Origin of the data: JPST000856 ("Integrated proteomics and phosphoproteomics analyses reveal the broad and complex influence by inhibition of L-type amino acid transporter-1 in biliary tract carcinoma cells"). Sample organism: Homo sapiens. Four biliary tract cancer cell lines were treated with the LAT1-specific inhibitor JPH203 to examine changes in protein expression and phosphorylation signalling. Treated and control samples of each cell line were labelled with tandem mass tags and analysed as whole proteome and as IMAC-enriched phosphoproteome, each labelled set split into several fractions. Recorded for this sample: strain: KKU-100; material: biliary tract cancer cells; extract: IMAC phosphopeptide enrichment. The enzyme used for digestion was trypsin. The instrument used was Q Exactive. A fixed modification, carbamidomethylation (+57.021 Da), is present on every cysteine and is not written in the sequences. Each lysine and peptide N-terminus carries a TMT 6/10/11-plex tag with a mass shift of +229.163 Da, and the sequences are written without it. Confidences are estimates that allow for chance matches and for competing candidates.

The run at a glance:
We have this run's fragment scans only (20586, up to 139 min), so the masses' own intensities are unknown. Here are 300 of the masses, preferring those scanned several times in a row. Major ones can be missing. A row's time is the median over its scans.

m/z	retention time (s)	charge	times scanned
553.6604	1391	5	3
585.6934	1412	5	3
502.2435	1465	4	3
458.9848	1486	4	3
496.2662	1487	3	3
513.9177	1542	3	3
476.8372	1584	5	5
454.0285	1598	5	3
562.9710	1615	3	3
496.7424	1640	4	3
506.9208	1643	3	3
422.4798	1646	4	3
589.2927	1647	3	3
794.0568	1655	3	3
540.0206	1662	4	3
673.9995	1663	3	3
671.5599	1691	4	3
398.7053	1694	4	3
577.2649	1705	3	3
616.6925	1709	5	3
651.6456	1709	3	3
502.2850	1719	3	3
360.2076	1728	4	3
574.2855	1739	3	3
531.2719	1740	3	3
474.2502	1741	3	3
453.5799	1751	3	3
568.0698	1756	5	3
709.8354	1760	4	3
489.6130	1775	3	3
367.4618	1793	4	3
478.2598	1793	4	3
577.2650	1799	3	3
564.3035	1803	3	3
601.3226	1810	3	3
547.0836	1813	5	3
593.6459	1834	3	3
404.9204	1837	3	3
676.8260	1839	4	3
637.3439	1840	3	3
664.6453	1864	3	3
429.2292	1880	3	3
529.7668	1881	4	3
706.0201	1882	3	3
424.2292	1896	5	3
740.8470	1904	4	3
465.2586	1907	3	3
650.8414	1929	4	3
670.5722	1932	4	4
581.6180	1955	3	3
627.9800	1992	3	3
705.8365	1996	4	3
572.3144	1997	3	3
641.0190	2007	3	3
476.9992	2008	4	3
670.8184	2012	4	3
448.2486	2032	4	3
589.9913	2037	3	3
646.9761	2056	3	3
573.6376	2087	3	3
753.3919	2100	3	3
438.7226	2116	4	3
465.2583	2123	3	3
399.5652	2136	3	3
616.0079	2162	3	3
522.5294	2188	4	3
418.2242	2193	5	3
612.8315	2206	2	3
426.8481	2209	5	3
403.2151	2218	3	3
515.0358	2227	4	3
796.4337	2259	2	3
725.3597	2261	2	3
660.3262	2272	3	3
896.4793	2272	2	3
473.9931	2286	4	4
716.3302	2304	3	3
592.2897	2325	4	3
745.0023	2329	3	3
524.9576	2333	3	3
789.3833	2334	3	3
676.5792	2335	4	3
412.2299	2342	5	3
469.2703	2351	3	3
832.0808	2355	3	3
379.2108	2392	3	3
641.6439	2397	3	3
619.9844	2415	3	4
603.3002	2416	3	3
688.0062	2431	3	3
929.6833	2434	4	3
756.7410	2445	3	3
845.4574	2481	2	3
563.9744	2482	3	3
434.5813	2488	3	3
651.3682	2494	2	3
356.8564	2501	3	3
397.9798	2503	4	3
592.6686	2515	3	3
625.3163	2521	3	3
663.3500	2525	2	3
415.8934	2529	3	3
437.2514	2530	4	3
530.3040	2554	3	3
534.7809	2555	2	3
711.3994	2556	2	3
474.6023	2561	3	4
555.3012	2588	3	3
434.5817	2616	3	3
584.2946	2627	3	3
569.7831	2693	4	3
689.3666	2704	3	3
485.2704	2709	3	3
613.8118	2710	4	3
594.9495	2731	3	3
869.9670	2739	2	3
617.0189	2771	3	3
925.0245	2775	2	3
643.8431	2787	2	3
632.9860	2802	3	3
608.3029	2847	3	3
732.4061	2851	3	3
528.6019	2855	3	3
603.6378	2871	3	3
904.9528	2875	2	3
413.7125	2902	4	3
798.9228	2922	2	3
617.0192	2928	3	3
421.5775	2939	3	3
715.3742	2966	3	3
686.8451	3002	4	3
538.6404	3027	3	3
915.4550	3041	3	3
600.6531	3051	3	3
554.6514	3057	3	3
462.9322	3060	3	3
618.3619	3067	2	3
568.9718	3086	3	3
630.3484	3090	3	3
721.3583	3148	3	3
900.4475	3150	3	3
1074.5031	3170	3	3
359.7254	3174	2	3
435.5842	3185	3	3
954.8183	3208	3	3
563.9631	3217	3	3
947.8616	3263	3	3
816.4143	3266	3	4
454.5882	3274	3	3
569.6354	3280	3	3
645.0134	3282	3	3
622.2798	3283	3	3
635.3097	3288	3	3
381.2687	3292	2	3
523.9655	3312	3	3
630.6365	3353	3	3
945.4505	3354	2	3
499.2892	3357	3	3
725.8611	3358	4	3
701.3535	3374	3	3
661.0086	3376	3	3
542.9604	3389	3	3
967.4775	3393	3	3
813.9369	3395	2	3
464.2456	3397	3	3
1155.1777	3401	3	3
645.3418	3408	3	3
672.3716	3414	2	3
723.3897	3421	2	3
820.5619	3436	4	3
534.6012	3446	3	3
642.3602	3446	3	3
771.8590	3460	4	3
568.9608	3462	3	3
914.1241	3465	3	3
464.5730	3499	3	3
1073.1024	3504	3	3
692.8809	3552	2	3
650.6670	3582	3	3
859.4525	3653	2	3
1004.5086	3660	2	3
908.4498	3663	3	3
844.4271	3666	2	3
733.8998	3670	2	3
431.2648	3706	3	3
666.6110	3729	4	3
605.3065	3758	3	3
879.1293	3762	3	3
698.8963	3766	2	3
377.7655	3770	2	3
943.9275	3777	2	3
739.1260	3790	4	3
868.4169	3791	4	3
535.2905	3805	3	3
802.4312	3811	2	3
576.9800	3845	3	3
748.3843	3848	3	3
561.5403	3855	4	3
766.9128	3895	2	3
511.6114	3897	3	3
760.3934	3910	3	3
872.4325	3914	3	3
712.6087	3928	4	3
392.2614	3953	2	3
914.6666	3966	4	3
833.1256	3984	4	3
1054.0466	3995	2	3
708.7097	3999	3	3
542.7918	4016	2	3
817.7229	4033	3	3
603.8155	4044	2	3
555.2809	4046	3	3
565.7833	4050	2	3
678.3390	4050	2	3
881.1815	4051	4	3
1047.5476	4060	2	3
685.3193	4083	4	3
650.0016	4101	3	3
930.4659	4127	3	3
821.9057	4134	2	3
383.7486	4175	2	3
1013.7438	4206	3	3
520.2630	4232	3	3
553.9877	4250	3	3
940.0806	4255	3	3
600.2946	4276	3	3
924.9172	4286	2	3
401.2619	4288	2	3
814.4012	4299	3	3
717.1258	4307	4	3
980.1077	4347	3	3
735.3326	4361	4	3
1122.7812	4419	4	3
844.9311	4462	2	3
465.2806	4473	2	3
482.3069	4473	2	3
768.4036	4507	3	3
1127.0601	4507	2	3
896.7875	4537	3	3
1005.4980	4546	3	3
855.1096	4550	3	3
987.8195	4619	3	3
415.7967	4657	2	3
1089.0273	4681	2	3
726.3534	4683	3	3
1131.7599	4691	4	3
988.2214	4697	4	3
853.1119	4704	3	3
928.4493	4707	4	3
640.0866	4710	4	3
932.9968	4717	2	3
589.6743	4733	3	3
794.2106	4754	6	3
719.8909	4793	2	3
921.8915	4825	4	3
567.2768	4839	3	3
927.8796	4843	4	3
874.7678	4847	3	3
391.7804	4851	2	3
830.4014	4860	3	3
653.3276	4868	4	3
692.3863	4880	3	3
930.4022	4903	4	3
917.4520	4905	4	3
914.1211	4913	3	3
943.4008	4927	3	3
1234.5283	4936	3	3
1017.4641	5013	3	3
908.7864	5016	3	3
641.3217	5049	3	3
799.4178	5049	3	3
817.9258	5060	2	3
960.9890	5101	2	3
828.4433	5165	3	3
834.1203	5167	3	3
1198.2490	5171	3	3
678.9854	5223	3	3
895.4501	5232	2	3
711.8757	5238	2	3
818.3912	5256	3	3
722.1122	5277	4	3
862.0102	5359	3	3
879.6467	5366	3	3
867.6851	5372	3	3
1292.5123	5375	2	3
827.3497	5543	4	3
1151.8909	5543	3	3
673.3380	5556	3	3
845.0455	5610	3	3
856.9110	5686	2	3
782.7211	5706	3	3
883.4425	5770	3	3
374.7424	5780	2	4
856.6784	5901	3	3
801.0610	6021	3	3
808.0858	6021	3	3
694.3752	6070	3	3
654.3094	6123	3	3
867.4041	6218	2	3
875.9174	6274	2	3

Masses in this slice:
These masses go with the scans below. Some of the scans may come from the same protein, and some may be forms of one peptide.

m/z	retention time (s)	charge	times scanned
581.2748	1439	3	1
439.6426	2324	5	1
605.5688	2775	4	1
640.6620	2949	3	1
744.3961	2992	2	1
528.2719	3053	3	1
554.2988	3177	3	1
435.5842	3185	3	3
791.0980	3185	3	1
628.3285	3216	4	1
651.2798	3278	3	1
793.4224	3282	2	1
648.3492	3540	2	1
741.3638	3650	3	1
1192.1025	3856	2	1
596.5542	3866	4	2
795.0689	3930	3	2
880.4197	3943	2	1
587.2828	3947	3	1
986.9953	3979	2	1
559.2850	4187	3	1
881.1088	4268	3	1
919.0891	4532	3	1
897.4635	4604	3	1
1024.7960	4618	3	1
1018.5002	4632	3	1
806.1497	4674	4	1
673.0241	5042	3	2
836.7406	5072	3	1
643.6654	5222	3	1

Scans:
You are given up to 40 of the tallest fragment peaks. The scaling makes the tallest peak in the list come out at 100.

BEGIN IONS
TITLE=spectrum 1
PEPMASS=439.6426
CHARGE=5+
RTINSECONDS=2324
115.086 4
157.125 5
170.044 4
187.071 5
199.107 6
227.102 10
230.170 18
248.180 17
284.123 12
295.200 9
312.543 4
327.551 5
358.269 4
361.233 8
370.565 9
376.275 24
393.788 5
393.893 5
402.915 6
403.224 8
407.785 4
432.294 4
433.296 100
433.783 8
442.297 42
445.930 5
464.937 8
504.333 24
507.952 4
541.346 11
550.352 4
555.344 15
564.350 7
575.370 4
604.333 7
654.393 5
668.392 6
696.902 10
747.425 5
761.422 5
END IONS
Fragment annotation: {"376.275": "y1", "433.296": "y2", "504.333": "y3", "575.370": "y4", "407.785": "b3^2", "604.333": "b6^2", "403.224": "b6^3", "442.297": "b4-H3PO4^2", "555.344": "b6-H3PO4^2", "668.392": "b8-H3PO4^2", "696.902": "b9-H3PO4^2", "187.071": "int. EG", "199.107": "int. PE-CO", "227.102": "int. PE", "284.123": "int. PEG", "230.170": "cleaved tag"}
Best match: RKAS(ph)PEPEGEAAGK 0.99
Protein: Interferon regulatory factor 2-binding protein 1 (IRF2BP1, Q8IU81)

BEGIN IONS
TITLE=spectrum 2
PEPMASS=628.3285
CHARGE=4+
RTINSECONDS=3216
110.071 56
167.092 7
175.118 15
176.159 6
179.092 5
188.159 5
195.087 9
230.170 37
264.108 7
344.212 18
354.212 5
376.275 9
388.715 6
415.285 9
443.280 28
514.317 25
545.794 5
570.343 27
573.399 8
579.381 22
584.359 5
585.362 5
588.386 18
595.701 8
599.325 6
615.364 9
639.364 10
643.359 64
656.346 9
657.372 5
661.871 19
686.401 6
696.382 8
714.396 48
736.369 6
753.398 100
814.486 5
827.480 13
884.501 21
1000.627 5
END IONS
Fragment annotation: {"175.118": "y1", "599.325": "y7", "656.346": "y8", "753.398": "y9", "661.871": "y12^2", "344.212": "b1", "443.280": "b2", "514.317": "b3", "643.359": "b4", "714.396": "b5", "827.480": "b6", "884.501": "b7", "354.212": "y3-NH3", "736.369": "y9-NH3", "696.382": "b5-H2O", "545.794": "b9-H3PO4^2", "415.285": "a2", "615.364": "a4", "686.401": "a5", "167.092": "int. GH-CO", "195.087": "int. GH", "570.343": "int. PKD", "110.071": "imm(H)", "230.170": "cleaved tag"}
Best match: NVAEALGHS(ph)PKDPGGGGGPVR 0.99
Protein: Interferon regulatory factor 2-binding protein 1 (IRF2BP1, Q8IU81)

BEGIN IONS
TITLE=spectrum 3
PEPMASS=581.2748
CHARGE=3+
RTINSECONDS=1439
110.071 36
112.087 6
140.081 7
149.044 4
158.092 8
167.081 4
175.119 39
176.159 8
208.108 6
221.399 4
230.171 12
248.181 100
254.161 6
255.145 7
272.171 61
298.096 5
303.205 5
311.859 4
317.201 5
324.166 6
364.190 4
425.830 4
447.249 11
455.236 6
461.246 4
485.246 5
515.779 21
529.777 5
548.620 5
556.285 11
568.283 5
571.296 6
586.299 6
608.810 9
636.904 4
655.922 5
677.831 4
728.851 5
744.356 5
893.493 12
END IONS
Fragment annotation: nothing assigned
Best match: unidentified

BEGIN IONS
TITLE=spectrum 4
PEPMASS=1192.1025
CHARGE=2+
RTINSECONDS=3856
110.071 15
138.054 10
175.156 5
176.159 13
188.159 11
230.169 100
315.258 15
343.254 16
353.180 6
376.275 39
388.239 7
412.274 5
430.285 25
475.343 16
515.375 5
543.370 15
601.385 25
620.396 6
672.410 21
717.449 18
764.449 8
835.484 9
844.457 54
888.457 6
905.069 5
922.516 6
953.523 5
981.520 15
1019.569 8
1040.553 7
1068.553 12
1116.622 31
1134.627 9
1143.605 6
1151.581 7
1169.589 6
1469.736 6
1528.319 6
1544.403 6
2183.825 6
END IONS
Fragment annotation: {"376.275": "y1", "475.343": "y2", "343.254": "b1", "430.285": "b2", "543.370": "b3", "672.410": "b4", "844.457": "b6", "981.520": "b7", "1068.553": "b8", "1169.589": "b9", "601.385": "y4-H3PO4", "764.449": "y5-H3PO4", "835.484": "y6-H3PO4", "922.516": "y7-H3PO4", "1019.569": "y8-H3PO4", "1116.622": "y9-H3PO4", "412.274": "b2-H2O", "1151.581": "b9-H2O", "315.258": "a1", "515.375": "a3", "953.523": "a7", "1040.553": "a8", "353.180": "int. PPSA", "110.071": "imm(H)", "230.169": "cleaved tag"}
Best match: LSLEGDHSTPPSAYGS(ph)VK 0.99
Protein: Annexin A2 (ANXA2, P07355) (or a close relative)

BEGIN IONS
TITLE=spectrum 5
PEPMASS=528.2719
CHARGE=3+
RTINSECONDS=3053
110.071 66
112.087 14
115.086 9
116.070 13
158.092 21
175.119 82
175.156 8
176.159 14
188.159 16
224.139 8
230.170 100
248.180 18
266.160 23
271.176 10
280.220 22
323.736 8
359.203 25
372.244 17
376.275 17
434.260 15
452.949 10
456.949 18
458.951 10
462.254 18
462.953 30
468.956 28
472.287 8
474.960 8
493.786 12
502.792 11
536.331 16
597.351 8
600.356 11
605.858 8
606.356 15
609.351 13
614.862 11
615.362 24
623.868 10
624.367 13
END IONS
Fragment annotation: {"175.119": "y1", "158.092": "y1-NH3", "271.176": "y2-NH3", "372.244": "b3-H3PO4^2", "112.087": "imm(R-NH3)", "230.170": "cleaved tag"}
Best match: KSS(ph)SS(ph)SLLR 0.10; or KSS(ph)S(ph)SSLLR 0.05; or KSS(ph)SSS(ph)LLR 0.05; or KS(ph)SSS(ph)SLLR 0.05
The peaks do not settle the modification site.
Protein: Transmembrane protein 237 (TMEM237, Q96Q45), if the peptide is right

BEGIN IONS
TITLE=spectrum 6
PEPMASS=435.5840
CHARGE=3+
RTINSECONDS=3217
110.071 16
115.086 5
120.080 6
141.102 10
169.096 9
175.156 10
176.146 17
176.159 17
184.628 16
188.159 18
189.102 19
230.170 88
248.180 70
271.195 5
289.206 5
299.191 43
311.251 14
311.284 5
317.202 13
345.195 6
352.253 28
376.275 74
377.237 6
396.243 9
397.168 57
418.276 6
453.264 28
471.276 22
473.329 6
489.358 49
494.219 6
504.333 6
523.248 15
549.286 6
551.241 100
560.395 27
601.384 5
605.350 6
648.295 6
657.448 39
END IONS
Fragment annotation: {"376.275": "y1", "489.358": "y2", "560.395": "y3", "657.448": "y4", "397.168": "b1", "494.219": "b2", "551.241": "b3", "648.295": "b4", "396.243": "b2-H3PO4", "453.264": "b3-H3PO4", "523.248": "a3", "141.102": "int. PA-CO", "169.096": "int. PA", "230.170": "cleaved tag"}
Best match: S(ph)PGPPALK 0.99
Protein: Interferon regulatory factor 2-binding protein 1 (IRF2BP1, Q8IU81)

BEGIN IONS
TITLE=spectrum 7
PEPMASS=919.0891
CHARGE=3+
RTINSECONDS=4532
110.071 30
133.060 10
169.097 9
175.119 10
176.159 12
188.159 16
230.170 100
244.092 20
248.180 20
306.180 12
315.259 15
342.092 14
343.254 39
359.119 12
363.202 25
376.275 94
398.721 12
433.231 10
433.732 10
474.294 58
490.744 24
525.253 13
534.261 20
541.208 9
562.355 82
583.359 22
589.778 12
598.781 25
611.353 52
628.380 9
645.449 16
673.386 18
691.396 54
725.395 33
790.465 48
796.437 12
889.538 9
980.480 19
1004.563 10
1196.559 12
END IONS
Fragment annotation: {"376.275": "y1", "562.355": "y2", "691.396": "y3", "790.465": "y4", "889.538": "y5", "1004.563": "y6", "343.254": "b1", "474.294": "b2", "611.353": "b3", "306.180": "b3^2", "725.395": "b4", "363.202": "b4^2", "796.437": "b5", "398.721": "b5^2", "673.386": "y3-H2O", "433.231": "b6-H3PO4^2", "980.480": "b7-H3PO4", "490.744": "b7-H3PO4^2", "534.261": "b8-H3PO4^2", "1196.559": "b9-H3PO4", "598.781": "b9-H3PO4^2", "315.259": "a1", "583.359": "a3", "244.092": "int. DQ", "359.119": "int. DQD", "110.071": "imm(H)", "230.170": "cleaved tag", "433.732": "b6-H3PO4^2 M+1"}
Best match: LMHNAS(ph)DSEVDQDDVVEWK 0.90
Protein: Activity-dependent neuroprotector homeobox protein (ADNP, Q9H2P0)

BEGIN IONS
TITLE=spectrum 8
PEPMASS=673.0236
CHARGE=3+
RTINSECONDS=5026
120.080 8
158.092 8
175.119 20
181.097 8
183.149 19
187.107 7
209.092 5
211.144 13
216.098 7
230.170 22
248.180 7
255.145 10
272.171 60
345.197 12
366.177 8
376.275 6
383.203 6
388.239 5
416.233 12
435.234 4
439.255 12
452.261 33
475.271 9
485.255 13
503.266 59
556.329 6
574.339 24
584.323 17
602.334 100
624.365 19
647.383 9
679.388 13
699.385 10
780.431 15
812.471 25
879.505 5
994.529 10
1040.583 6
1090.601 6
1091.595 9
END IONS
Fragment annotation: {"175.119": "y1", "272.171": "y2", "345.197": "b1", "416.233": "b2", "503.266": "b3", "602.334": "b4", "699.385": "b5", "812.471": "b6", "1040.583": "b8", "158.092": "y1-NH3", "255.145": "y2-NH3", "452.261": "y4-H3PO4", "679.388": "y6-H3PO4", "780.431": "y7-H3PO4", "879.505": "y8-H3PO4", "994.529": "y9-H3PO4", "485.255": "b3-H2O", "584.323": "b4-H2O", "388.239": "a2", "475.271": "a3", "574.339": "a4", "183.149": "int. PL-CO", "187.107": "int. SV", "211.144": "int. PL", "216.098": "int. TN", "439.255": "int. PLID", "230.170": "cleaved tag"}
Best match: DASVPLIDVTNLPT(ph)PR 0.99
Protein: Exocyst complex component 4 (EXOC4, Q96A65)

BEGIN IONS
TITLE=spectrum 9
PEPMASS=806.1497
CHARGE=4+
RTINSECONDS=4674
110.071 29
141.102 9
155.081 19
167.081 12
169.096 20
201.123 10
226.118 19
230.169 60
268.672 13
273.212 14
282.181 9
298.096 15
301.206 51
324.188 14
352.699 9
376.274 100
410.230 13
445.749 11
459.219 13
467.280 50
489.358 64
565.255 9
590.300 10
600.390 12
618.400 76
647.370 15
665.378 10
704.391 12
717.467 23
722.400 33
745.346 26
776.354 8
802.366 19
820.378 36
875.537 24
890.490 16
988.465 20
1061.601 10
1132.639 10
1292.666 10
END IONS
Fragment annotation: {"376.274": "y1", "489.358": "y2", "618.400": "y3", "717.467": "y4", "875.537": "y6", "1061.601": "y8", "1132.639": "y9", "1292.666": "y10", "301.206": "b1", "565.255": "b3", "820.378": "b6", "988.465": "b8", "600.390": "y3-H2O", "467.280": "b3-H3PO4", "665.378": "b5-H3PO4", "745.346": "b5-H2O", "722.400": "b6-H3PO4", "802.366": "b6-H2O", "890.490": "b8-H3PO4", "273.212": "a1", "141.102": "int. PA-CO", "155.081": "int. GP", "169.096": "int. PA", "201.123": "int. IS", "226.118": "int. GPA", "282.181": "int. PAL", "298.096": "int. HC", "110.071": "imm(H)", "230.169": "cleaved tag"}
Best match: APS(ph)PTGPALISGAS(ph)PVHCAADGTVELK 0.75; or APS(ph)PTGPALIS(ph)GASPVHCAADGTVELK 0.20
The peaks do not settle the modification site.
Protein: Putative Polycomb group protein ASXL2 (ASXL2, Q76L83)

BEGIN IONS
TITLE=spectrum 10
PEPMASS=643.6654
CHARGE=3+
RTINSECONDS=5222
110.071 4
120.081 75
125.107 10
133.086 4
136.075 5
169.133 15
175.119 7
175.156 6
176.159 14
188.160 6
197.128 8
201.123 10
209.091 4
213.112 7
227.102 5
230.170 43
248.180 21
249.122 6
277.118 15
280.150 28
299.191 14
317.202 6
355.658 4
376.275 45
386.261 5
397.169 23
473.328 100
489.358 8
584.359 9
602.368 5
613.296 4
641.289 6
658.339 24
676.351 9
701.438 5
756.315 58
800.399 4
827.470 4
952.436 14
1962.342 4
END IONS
Fragment annotation: {"376.275": "y1", "473.328": "y2", "602.368": "y3", "701.438": "y4", "397.169": "b1", "641.289": "b3", "756.315": "b4", "952.436": "b6", "584.359": "y3-H2O", "658.339": "b4-H3PO4", "613.296": "a3", "169.133": "int. PV-CO", "197.128": "int. PV", "209.091": "int. EP-H2O", "227.102": "int. EP", "249.122": "int. FE-CO", "277.118": "int. FE", "120.081": "imm(F)", "230.170": "cleaved tag"}
Best match: S(ph)PFDPVFEVEPK 0.99
Protein: Activity-dependent neuroprotector homeobox protein (ADNP, Q9H2P0)

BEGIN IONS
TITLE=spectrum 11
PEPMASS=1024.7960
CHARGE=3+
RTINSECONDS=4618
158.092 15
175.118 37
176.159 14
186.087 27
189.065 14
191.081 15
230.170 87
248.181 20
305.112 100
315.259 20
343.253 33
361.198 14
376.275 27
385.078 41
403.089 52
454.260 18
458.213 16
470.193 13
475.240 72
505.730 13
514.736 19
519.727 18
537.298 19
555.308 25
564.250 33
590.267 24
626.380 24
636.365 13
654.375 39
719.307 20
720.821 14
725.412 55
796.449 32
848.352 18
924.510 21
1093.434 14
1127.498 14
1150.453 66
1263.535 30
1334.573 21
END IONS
Fragment annotation: {"376.275": "y1", "454.260": "b2", "555.308": "b3", "654.375": "b4", "725.412": "b5", "796.449": "b6", "924.510": "b7", "537.298": "b3-H2O", "636.365": "b4-H2O", "626.380": "a4", "230.170": "cleaved tag"}
Best match: SHTVAAQLENY(ph)GM(ox)PFS(ph)RTEDGK 0.35; or SHTVAAQLENY(ph)GM(ox)PFSRT(ph)EDGK 0.25; or SHTVAAQLENYGM(ox)PFS(ph)RT(ph)EDGK 0.25
The peaks do not settle the modification site.
Protein: Isoform 2 of Succinate dehydrogenase [ubiquinone] flavoprotein subunit, mitochondrial (SDHA, P31040-2)

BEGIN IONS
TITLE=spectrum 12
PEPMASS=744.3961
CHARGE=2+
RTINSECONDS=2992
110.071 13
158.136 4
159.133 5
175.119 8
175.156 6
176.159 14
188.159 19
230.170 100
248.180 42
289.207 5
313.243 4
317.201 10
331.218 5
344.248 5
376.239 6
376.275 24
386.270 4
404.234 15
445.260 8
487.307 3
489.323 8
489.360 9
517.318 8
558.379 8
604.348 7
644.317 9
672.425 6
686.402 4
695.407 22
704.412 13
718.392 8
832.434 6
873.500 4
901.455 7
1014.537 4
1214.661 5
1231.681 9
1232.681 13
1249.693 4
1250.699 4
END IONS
Fragment annotation: {"376.275": "y1", "489.360": "y2", "317.201": "b1", "404.234": "b2", "517.318": "b3", "604.348": "b4", "718.392": "b5", "832.434": "b6", "558.379": "y3-H3PO4", "672.425": "y4-H3PO4", "873.500": "y6-H3PO4", "901.455": "b7-H3PO4", "1014.537": "b8-H3PO4", "289.207": "a1", "376.239": "a2", "489.323": "a3", "695.407": "parent-H3PO4^2", "230.170": "cleaved tag"}
Best match: SSLSNNS(ph)LK 0.99
Protein: Ankyrin repeat domain-containing protein 50 (ANKRD50, Q9ULJ7)

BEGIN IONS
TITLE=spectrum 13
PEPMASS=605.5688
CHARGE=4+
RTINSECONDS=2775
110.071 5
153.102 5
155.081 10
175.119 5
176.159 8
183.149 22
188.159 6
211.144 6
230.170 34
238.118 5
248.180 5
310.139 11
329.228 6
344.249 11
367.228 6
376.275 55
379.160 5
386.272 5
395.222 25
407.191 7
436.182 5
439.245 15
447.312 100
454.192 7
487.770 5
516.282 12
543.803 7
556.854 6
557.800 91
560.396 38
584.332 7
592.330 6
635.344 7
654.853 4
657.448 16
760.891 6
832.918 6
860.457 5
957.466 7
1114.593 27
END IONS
Fragment annotation: {"376.275": "y1", "447.312": "y2", "560.396": "y3", "657.448": "y4", "329.228": "y4^2", "367.228": "b1", "439.245": "b6^2", "487.770": "b7^2", "516.282": "b8^2", "635.344": "b3-NH3", "860.457": "b6-NH3", "1114.593": "b9-H3PO4", "557.800": "b9-H3PO4^2", "654.853": "b11-H3PO4^2", "760.891": "b13-H3PO4^2", "832.918": "b15-H3PO4^2", "155.081": "int. GP", "183.149": "int. PL-CO", "211.144": "int. PL", "310.139": "int. PPD", "407.191": "int. PPPD", "454.192": "int. PPDSG", "110.071": "imm(H)", "230.170": "cleaved tag"}
Best match: HERPAGPGT(ph)PPPDSGPLAK 0.99
Protein: eIF-2-alpha kinase GCN2 (EIF2AK4, Q9P2K8)

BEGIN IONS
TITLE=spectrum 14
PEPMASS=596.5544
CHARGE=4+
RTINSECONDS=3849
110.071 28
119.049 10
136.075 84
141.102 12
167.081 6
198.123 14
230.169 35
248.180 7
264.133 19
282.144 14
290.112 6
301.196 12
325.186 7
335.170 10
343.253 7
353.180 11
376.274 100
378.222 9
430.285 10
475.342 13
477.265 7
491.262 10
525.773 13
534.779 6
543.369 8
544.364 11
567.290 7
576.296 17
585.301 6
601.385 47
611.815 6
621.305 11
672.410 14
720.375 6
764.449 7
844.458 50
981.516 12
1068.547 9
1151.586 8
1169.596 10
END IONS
The same neutral mass as scan 4, in a different charge state and at about the same time. Shared peaks include that scan's b3, b4, b6, b7, b8, b9, y1 and y2.
Fragment annotation: {"376.274": "y1", "475.342": "y2", "343.253": "b1", "430.285": "b2", "543.369": "b3", "672.410": "b4", "844.458": "b6", "981.516": "b7", "491.262": "b7^2", "1068.547": "b8", "534.779": "b8^2", "1169.596": "b9", "585.301": "b9^2", "544.364": "y3-H3PO4", "601.385": "y4-H3PO4", "301.196": "y4-H3PO4^2", "764.449": "y5-H3PO4", "525.773": "b8-H2O^2", "1151.586": "b9-H2O", "576.296": "b9-H2O^2", "264.133": "int. PPS-H2O", "282.144": "int. PPS", "353.180": "int. PPSA", "110.071": "imm(H)", "136.075": "imm(Y)", "230.169": "cleaved tag"}
Best match: LSLEGDHSTPPSAYGS(ph)VK 0.99
Protein: Annexin A2 (ANXA2, P07355) (or a close relative)

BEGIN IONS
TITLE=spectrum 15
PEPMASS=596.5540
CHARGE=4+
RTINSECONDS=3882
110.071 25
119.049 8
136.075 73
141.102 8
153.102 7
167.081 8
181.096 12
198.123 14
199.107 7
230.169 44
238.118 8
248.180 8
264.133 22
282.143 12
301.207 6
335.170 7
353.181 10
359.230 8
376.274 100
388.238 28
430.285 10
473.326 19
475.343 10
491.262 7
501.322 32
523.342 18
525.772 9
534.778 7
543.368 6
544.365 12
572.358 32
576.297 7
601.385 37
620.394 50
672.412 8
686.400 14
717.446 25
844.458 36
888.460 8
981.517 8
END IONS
Same precursor as scan 14. Shared peaks include scan 14's b3, b4, b6, b7, b7^2, b8^2, y1 and y2.
Fragment annotation: {"376.274": "y1", "475.343": "y2", "430.285": "b2", "543.368": "b3", "672.412": "b4", "844.458": "b6", "981.517": "b7", "491.262": "b7^2", "534.778": "b8^2", "544.365": "y3-H3PO4", "601.385": "y4-H3PO4", "525.772": "b8-H2O^2", "576.297": "b9-H2O^2", "181.096": "int. TP-H2O", "199.107": "int. TP", "264.133": "int. PPS-H2O", "282.143": "int. PPS", "353.181": "int. PPSA", "110.071": "imm(H)", "136.075": "imm(Y)", "230.169": "cleaved tag"}
Best match: LSLEGDHSTPPSAYGS(ph)VK 0.90; or LSLEGDHST(ph)PPSAYGSVK 0.05
The peaks do not settle the modification site.
Protein: Annexin A2 (ANXA2, P07355) (or a close relative)

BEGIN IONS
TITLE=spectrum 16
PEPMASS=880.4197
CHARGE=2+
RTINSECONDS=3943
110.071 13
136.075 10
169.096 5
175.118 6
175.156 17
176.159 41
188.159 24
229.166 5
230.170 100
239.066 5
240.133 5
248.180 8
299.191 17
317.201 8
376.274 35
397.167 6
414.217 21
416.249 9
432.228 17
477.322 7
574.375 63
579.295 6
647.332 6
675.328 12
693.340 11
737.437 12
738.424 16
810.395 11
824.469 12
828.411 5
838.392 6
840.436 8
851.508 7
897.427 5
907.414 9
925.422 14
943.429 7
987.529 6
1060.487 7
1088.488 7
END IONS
Fragment annotation: {"376.274": "y1", "477.322": "y2", "574.375": "y3", "737.437": "y4", "824.469": "y5", "987.529": "y6", "397.167": "b1", "414.217": "b2-H3PO4", "675.328": "b4-H3PO4", "838.392": "b5-H3PO4", "925.422": "b6-H3PO4", "1088.488": "b7-H3PO4", "136.075": "imm(Y)", "230.170": "cleaved tag"}
Best match: S(ph)DFNYSYPTK 0.95
Protein: Sodium-coupled neutral amino acid symporter 2 (SLC38A2, Q96QD8)

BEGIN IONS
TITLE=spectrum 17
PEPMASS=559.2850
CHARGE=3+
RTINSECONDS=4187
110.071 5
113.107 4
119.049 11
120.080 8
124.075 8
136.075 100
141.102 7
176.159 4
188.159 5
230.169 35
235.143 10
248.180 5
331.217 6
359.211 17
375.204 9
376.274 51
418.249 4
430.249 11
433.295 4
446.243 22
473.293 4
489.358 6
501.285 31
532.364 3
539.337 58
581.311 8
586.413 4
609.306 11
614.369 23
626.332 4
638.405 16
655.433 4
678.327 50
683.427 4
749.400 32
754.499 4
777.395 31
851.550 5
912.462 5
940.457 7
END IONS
Fragment annotation: {"376.274": "y1", "539.337": "y2", "638.405": "y3", "359.211": "b1", "446.243": "b2", "609.306": "b3", "678.327": "b4-H3PO4", "777.395": "b5-H3PO4", "940.457": "b6-H3PO4", "331.217": "a1", "418.249": "a2", "581.311": "a3", "136.075": "imm(Y)", "230.169": "cleaved tag"}
Best match: ESYS(ph)VYVYK 0.99
Protein: Histone H2B type 1-D (H2BC5, P58876) (or a close relative)

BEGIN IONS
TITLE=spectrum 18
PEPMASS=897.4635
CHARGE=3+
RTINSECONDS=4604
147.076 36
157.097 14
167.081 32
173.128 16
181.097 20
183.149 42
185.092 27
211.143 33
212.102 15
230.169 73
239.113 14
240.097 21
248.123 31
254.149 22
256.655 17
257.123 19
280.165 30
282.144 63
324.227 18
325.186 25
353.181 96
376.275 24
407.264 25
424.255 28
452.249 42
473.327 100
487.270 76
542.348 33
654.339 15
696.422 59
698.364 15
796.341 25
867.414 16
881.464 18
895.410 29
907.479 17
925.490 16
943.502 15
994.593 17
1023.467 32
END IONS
Fragment annotation: nothing assigned
Best match: none found

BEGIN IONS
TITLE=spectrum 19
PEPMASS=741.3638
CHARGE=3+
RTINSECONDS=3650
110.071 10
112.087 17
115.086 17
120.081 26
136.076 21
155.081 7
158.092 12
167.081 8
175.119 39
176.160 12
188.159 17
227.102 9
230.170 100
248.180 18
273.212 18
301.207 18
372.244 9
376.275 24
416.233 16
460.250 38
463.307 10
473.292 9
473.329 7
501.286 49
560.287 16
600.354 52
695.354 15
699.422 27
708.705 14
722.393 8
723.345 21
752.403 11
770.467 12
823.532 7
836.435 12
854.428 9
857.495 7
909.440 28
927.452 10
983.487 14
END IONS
Fragment annotation: {"175.119": "y1", "460.250": "y4", "301.207": "b1", "372.244": "b2", "501.286": "b3", "600.354": "b4", "699.422": "b5", "857.495": "b7", "158.092": "y1-NH3", "909.440": "y9-H3PO4", "273.212": "a1", "473.292": "a3", "708.705": "parent-H3PO4^3", "155.081": "int. PG", "227.102": "int. PE", "112.087": "imm(R-NH3)", "230.170": "cleaved tag"}
Best match: AAEVVASAMRPGPES(ph)PSTR 0.95
Protein: Isoform 2 of AP-4 complex accessory subunit Tepsin (TEPSIN, Q96N21-2)

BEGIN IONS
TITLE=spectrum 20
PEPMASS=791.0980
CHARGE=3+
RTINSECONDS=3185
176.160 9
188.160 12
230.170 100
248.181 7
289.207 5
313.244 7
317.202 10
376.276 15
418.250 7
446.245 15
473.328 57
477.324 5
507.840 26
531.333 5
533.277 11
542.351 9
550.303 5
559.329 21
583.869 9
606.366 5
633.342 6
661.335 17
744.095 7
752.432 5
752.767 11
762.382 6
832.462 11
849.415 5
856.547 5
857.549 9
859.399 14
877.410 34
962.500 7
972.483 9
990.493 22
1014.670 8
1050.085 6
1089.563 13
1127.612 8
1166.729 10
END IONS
Fragment annotation: {"376.276": "y1", "473.328": "y2", "1014.670": "y5", "507.840": "y5^2", "317.202": "b1", "446.245": "b2", "533.277": "b3", "661.335": "b4", "877.410": "b6", "990.493": "b7", "1089.563": "b8", "542.351": "y6-H3PO4^2", "859.399": "b6-H2O", "972.483": "b7-H2O", "289.207": "a1", "418.250": "a2", "633.342": "a4", "849.415": "a6", "962.500": "a7", "230.170": "cleaved tag"}
Best match: SESQESLVTS(ph)PSKPK 0.98
Protein: Putative Polycomb group protein ASXL2 (ASXL2, Q76L83)

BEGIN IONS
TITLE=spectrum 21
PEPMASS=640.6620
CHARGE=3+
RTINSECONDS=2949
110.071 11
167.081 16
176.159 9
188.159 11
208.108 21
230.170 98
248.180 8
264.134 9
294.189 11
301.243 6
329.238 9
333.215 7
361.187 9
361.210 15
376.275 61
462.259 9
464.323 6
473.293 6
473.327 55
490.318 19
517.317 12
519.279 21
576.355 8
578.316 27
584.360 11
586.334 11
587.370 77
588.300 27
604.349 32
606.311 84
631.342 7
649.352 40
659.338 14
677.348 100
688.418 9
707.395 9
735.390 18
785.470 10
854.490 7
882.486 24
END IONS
Fragment annotation: {"376.275": "y1", "490.318": "y2", "587.370": "y3", "294.189": "y3^2", "688.418": "y4", "785.470": "y5", "361.210": "b1", "462.259": "b2", "519.279": "b3", "606.311": "b4", "677.348": "b5", "473.293": "y2-NH3", "854.490": "y6-H3PO4", "588.300": "b4-H2O", "659.338": "b5-H2O", "333.215": "a1", "578.316": "a4", "649.352": "a5", "230.170": "cleaved tag"}
Best match: MTGSAPPPS(ph)PTPNK 0.98
Protein: Zinc finger MYM-type protein 2 (ZMYM2, Q9UBW7)

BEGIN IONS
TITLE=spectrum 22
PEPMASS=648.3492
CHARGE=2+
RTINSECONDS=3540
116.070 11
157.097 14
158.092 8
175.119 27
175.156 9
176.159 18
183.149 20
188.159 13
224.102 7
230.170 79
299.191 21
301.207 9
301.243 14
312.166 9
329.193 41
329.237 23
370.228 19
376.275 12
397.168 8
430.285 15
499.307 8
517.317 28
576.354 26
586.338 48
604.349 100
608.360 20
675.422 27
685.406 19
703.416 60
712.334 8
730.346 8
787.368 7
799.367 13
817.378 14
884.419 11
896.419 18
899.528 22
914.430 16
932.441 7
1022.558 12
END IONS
Fragment annotation: {"175.119": "y1", "703.416": "y6", "899.528": "y8", "397.168": "b1", "158.092": "y1-NH3", "685.406": "y6-H2O", "230.170": "cleaved tag"}
Best match: S(ph)PVSSLQIR 0.90
Protein: Protein AF-10 (MLLT10, P55197)

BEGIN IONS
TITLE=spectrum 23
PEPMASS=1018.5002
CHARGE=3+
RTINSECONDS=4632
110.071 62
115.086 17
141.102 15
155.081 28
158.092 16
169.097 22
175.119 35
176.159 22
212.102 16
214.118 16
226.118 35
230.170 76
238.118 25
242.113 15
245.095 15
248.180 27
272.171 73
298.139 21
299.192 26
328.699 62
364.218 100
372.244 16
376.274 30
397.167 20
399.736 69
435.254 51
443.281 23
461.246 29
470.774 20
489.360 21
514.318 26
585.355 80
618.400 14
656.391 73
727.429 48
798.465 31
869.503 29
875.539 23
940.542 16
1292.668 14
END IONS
Fragment annotation: {"372.244": "b2", "443.281": "b3", "514.318": "b4", "585.355": "b5", "656.391": "b6", "727.429": "b7", "798.465": "b8", "869.503": "b9", "940.542": "b10", "212.102": "int. GPG", "214.118": "int. AAA", "230.170": "cleaved tag"}
Best match: AAAAAAAAAAAAAS(ph)VGGTIPGPGPGGGQGPGEGGE 0.50; or AAAAAAAAAAAAASVGGT(ph)IPGPGPGGGQGPGEGGE 0.40
The peaks do not settle the modification site.
Protein: Putative Polycomb group protein ASXL2 (ASXL2, Q76L83)

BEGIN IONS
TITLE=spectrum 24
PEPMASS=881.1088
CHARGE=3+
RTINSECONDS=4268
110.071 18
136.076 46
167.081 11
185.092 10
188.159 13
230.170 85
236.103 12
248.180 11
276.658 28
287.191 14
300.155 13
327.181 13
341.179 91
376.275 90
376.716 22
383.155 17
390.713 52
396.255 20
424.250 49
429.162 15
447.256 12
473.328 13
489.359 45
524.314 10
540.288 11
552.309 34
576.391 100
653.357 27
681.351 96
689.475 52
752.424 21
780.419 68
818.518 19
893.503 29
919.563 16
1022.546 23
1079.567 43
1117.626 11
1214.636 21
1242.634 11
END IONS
Fragment annotation: {"376.275": "y1", "489.359": "y2", "576.391": "y3", "689.475": "y4", "818.518": "y5", "919.563": "y6", "287.191": "b1", "424.250": "b2", "552.309": "b3", "276.658": "b3^2", "681.351": "b4", "341.179": "b4^2", "780.419": "b5", "390.713": "b5^2", "893.503": "b6", "447.256": "b6^2", "1022.546": "b7", "1079.567": "b8", "540.288": "b8^2", "1242.634": "b9", "1117.626": "y8-H3PO4", "396.255": "a2", "524.314": "a3", "653.357": "a4", "752.424": "a5", "1214.636": "a9", "167.081": "int. PS-H2O", "185.092": "int. PS", "300.155": "int. LEG", "110.071": "imm(H)", "136.076": "imm(Y)", "230.170": "cleaved tag"}
Best match: GHQEVLEGYPSS(ph)ETELSLK 0.65; or GHQEVLEGYPS(ph)SETELSLK 0.30
The peaks do not settle the modification site.
Protein: Ankyrin repeat domain-containing protein 50 (ANKRD50, Q9ULJ7)

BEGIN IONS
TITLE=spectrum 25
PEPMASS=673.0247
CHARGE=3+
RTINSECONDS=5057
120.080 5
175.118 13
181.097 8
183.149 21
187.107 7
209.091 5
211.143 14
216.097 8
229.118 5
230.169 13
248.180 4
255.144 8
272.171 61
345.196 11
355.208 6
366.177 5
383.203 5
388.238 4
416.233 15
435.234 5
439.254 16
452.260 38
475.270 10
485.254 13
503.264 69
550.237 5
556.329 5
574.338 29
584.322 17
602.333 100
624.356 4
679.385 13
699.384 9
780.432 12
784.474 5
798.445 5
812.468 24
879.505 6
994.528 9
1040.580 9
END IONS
The same precursor as scan 8. Shared peaks include scan 8's b2, b3, b4, b5, b6, b8, y1 and y2.
Fragment annotation: {"175.118": "y1", "272.171": "y2", "550.237": "y4", "345.196": "b1", "416.233": "b2", "503.264": "b3", "602.333": "b4", "699.384": "b5", "812.468": "b6", "1040.580": "b8", "255.144": "y2-NH3", "355.208": "y3-H3PO4", "452.260": "y4-H3PO4", "679.385": "y6-H3PO4", "780.432": "y7-H3PO4", "879.505": "y8-H3PO4", "994.528": "y9-H3PO4", "485.254": "b3-H2O", "584.322": "b4-H2O", "388.238": "a2", "475.270": "a3", "574.338": "a4", "784.474": "a6", "183.149": "int. PL-CO", "187.107": "int. SV", "211.143": "int. PL", "216.097": "int. TN", "229.118": "int. ID", "439.254": "int. PLID", "230.169": "cleaved tag"}
Best match: DASVPLIDVTNLPT(ph)PR 0.99
Protein: Exocyst complex component 4 (EXOC4, Q96A65)

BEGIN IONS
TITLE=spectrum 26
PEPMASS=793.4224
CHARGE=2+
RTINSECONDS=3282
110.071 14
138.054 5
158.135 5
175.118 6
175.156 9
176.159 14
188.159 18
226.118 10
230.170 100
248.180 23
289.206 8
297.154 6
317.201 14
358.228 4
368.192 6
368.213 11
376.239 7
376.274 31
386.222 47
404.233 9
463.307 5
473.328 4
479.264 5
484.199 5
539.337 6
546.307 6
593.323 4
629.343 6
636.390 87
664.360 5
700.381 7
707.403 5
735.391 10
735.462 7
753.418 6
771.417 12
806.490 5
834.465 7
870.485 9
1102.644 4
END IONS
Fragment annotation: {"376.274": "y1", "539.337": "y2", "636.390": "y3", "735.462": "y4", "806.490": "y5", "1102.644": "y8", "317.201": "b1", "484.199": "b2", "386.222": "b2-H3PO4", "289.206": "a1", "226.118": "int. PQ", "297.154": "int. PQA", "368.192": "int. PQAA", "230.170": "cleaved tag"}
Best match: SS(ph)PQAAVPYK 0.99
Protein: Activity-dependent neuroprotector homeobox protein (ADNP, Q9H2P0)

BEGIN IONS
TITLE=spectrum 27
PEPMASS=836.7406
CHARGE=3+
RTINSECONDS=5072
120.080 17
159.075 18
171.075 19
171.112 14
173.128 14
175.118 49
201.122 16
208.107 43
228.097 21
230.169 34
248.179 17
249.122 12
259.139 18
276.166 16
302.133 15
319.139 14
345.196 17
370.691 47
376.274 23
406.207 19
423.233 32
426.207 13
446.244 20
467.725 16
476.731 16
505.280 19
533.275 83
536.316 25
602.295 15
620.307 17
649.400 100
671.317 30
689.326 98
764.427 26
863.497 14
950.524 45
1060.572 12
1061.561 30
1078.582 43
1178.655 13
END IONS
Fragment annotation: {"175.118": "y1", "276.166": "y2", "423.233": "y3", "536.316": "y4", "649.400": "y5", "764.427": "y6", "863.497": "y7", "950.524": "y8", "1078.582": "y9", "345.196": "b1", "446.244": "b2", "533.275": "b3", "620.307": "b4", "259.139": "y2-NH3", "406.207": "y3-NH3", "1060.572": "y9-H2O", "1061.561": "y9-NH3", "602.295": "b4-H2O", "689.326": "b5-H3PO4", "505.280": "a3", "159.075": "int. TG", "173.128": "int. TV-CO", "201.122": "int. TV", "249.122": "int. FT", "302.133": "int. SVD", "120.080": "imm(F)", "230.169": "cleaved tag"}
Best match: DTSSS(ph)PTTGSTVQSVDLIFTR 0.85
Protein: RWD domain-containing protein 2B (RWDD2B, P57060)

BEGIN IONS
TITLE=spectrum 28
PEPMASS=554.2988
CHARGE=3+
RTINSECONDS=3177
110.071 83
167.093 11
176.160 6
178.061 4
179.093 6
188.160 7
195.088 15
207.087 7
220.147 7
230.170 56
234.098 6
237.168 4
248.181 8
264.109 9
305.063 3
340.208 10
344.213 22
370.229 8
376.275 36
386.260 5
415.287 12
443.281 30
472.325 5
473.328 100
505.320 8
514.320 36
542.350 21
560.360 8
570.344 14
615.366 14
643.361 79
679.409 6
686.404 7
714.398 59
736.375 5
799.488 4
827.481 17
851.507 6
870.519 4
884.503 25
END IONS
Against scan 2, this peptide measures about 849.41 Da lighter. The peaks in common include that scan's b1, b2, b3, b4, b5, b6 and b7. Moved by the same mass, divided by the ion's charge: that scan's y12^2 to 237.168 (y2^2 here).
Fragment annotation: {"376.275": "y1", "473.328": "y2", "237.168": "y2^2", "344.213": "b1", "443.281": "b2", "514.320": "b3", "643.361": "b4", "714.398": "b5", "827.481": "b6", "884.503": "b7", "542.350": "y3-H3PO4", "679.409": "y4-H3PO4", "340.208": "y4-H3PO4^2", "415.287": "a2", "615.366": "a4", "686.404": "a5", "799.488": "a6", "167.093": "int. GH-CO", "195.088": "int. GH", "305.063": "int. HS(ph)", "110.071": "imm(H)", "230.170": "cleaved tag"}
Best match: NVAEALGHS(ph)PK 0.99
Protein: Interferon regulatory factor 2-binding protein 1 (IRF2BP1, Q8IU81)

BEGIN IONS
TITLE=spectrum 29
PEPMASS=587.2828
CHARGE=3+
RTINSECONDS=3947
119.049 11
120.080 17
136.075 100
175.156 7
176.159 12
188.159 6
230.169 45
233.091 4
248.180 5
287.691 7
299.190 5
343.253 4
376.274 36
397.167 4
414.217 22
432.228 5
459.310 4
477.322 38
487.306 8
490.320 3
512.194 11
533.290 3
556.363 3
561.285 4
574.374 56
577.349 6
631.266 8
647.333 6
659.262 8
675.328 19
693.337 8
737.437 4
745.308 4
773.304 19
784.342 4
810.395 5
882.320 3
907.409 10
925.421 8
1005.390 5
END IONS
The same neutral mass as scan 16, in a different charge state and at about the same time. Recurring here: that scan's b1, y1, y2, y3 and y4.
Fragment annotation: {"376.274": "y1", "477.322": "y2", "574.374": "y3", "287.691": "y3^2", "737.437": "y4", "397.167": "b1", "512.194": "b2", "659.262": "b3", "773.304": "b4", "459.310": "y2-H2O", "556.363": "y3-H2O", "414.217": "b2-H3PO4", "561.285": "b3-H3PO4", "675.328": "b4-H3PO4", "925.421": "b6-H3PO4", "1005.390": "b6-H2O", "631.266": "a3", "745.308": "a4", "120.080": "imm(F)", "136.075": "imm(Y)", "230.169": "cleaved tag"}
Best match: S(ph)DFNYSYPTK 0.99
Protein: Sodium-coupled neutral amino acid symporter 2 (SLC38A2, Q96QD8)

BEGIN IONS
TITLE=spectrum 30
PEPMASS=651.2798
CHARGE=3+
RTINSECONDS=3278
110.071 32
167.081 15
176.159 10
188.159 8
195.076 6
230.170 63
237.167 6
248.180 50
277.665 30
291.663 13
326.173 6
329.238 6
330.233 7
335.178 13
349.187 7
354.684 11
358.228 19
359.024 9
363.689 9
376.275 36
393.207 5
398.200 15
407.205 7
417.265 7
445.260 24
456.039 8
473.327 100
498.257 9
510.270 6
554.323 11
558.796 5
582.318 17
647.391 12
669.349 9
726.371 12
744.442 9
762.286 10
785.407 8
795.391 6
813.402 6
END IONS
Fragment annotation: nothing assigned
Best match: no peptide assigned

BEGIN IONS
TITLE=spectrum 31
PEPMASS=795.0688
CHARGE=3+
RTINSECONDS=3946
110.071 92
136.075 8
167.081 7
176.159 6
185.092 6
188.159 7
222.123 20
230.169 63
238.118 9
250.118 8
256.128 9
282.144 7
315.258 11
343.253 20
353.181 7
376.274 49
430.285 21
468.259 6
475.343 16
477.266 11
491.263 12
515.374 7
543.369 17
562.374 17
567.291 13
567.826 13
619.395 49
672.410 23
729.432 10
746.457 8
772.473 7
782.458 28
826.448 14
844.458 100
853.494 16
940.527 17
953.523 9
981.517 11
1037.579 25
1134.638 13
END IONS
The same neutral mass as scan 15, in a different charge state. A modification may sit on another residue here, which would move the fragments between the two sites. Recurring here: scan 15's b2, b3, b4, b6, b7, b7^2, y1 and y2.
Fragment annotation: {"376.274": "y1", "475.343": "y2", "562.374": "y3", "619.395": "y4", "782.458": "y5", "853.494": "y6", "940.527": "y7", "1037.579": "y8", "1134.638": "y9", "343.253": "b1", "430.285": "b2", "543.369": "b3", "672.410": "b4", "729.432": "b5", "844.458": "b6", "981.517": "b7", "491.263": "b7^2", "826.448": "b6-H2O", "315.258": "a1", "515.374": "a3", "953.523": "a7", "167.081": "int. PS-H2O", "185.092": "int. PS", "238.118": "int. PSA-H2O", "256.128": "int. PSA", "282.144": "int. PPS", "353.181": "int. PPSA", "110.071": "imm(H)", "136.075": "imm(Y)", "230.169": "cleaved tag"}
Best match: LSLEGDHST(ph)PPSAYGSVK 0.60; or LSLEGDHS(ph)TPPSAYGSVK 0.35
The peaks do not settle the modification site.
Protein: Annexin A2 (ANXA2, P07355) (or a close relative)

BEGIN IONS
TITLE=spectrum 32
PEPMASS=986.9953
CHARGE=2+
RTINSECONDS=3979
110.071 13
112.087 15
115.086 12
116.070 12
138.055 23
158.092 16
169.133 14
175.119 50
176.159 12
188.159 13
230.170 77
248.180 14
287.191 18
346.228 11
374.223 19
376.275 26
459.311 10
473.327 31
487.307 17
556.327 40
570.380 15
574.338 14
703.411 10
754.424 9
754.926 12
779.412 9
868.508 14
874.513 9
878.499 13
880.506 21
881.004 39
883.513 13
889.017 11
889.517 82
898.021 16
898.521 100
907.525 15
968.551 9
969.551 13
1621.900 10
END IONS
Fragment annotation: {"175.119": "y1", "703.411": "y6", "287.191": "b1", "374.223": "b2", "487.307": "b3", "158.092": "y1-NH3", "968.551": "y9-H3PO4", "556.327": "b4-H3PO4", "346.228": "a2", "459.311": "a3", "112.087": "imm(R-NH3)", "230.170": "cleaved tag"}
Best match: GSLS(ph)PRS(ph)PVSSLQIR 0.80; or GSLS(ph)PRSPVSS(ph)LQIR 0.10
The peaks do not settle the modification site.
Protein: Protein AF-10 (MLLT10, P55197)

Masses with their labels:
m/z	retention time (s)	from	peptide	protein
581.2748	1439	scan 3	unlabelled	-
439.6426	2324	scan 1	RKAS(ph)PEPEGEAAGK	IRF2BP1
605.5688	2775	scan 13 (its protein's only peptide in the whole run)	HERPAGPGT(ph)PPPDSGPLAK	EIF2AK4 (rests on one peptide)
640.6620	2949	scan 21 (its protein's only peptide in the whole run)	MTGSAPPPS(ph)PTPNK	ZMYM2 (rests on one peptide)
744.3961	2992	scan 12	SSLSNNS(ph)LK	ANKRD50
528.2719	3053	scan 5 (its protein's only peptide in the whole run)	KSS(ph)SS(ph)SLLR (only a guess)	TMEM237, if the peptide is right (rests on one peptide)
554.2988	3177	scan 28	NVAEALGHS(ph)PK	IRF2BP1
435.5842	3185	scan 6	S(ph)PGPPALK	IRF2BP1
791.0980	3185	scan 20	SESQESLVTS(ph)PSKPK	ASXL2
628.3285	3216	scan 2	NVAEALGHS(ph)PKDPGGGGGPVR	IRF2BP1
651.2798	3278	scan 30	unlabelled	-
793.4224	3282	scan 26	SS(ph)PQAAVPYK	ADNP
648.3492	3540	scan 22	S(ph)PVSSLQIR	MLLT10
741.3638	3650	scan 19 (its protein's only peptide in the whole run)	AAEVVASAMRPGPES(ph)PSTR	TEPSIN (rests on one peptide)
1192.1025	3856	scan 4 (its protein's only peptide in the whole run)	LSLEGDHSTPPSAYGS(ph)VK	ANXA2 (or a close relative) (rests on one peptide)
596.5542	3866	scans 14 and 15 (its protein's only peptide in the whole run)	LSLEGDHSTPPSAYGS(ph)VK	ANXA2 (or a close relative) (rests on one peptide)
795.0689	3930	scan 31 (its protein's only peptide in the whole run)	LSLEGDHST(ph)PPSAYGSVK (site uncertain)	ANXA2 (or a close relative) (rests on one peptide)
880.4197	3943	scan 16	S(ph)DFNYSYPTK	SLC38A2
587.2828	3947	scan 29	S(ph)DFNYSYPTK	SLC38A2
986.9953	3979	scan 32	GSLS(ph)PRS(ph)PVSSLQIR (site uncertain)	MLLT10
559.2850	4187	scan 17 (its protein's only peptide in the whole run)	ESYS(ph)VYVYK	H2BC5 (or a close relative) (rests on one peptide)
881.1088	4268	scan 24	GHQEVLEGYPSS(ph)ETELSLK (site uncertain)	ANKRD50
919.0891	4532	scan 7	LMHNAS(ph)DSEVDQDDVVEWK	ADNP
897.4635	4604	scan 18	unlabelled	-
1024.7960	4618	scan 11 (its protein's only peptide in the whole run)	SHTVAAQLENY(ph)GM(ox)PFS(ph)RTEDGK (site uncertain)	SDHA (rests on one peptide)
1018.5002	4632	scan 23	AAAAAAAAAAAAAS(ph)VGGTIPGPGPGGGQGPGEGGE (site uncertain)	ASXL2
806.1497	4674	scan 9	APS(ph)PTGPALISGAS(ph)PVHCAADGTVELK (site uncertain)	ASXL2
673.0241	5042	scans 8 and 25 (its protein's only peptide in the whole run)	DASVPLIDVTNLPT(ph)PR	EXOC4 (rests on one peptide)
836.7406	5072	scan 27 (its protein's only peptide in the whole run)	DTSSS(ph)PTTGSTVQSVDLIFTR	RWDD2B (rests on one peptide)
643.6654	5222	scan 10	S(ph)PFDPVFEVEPK	ADNP

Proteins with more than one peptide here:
- Scans 1, 2, 6 and 28: 4 peptides of Interferon regulatory factor 2-binding protein 1 (IRF2BP1, Q8IU81). These scans cover residues 66-73, 381-394 and 428-448 of its 584 residues.
- Scans 7, 10 and 26: 3 peptides of Activity-dependent neuroprotector homeobox protein (ADNP, Q9H2P0). These scans cover residues 607-616, 891-902 and 948-966 of its 1102 residues.
- Scans 9, 20 and 23: 3 peptides of Putative Polycomb group protein ASXL2 (ASXL2, Q76L83). These scans cover residues 515-529, 672-706 and 832-858 of its 1435 residues.
- Scans 12 and 24: 2 peptides of Ankyrin repeat domain-containing protein 50 (ANKRD50, Q9ULJ7). These scans cover residues 1177-1185 and 1389-1407 of its 1429 residues.
- Scans 22 and 32: 2 peptides of Protein AF-10 (MLLT10, P55197). These scans cover residues 683-697 of its 1068 residues.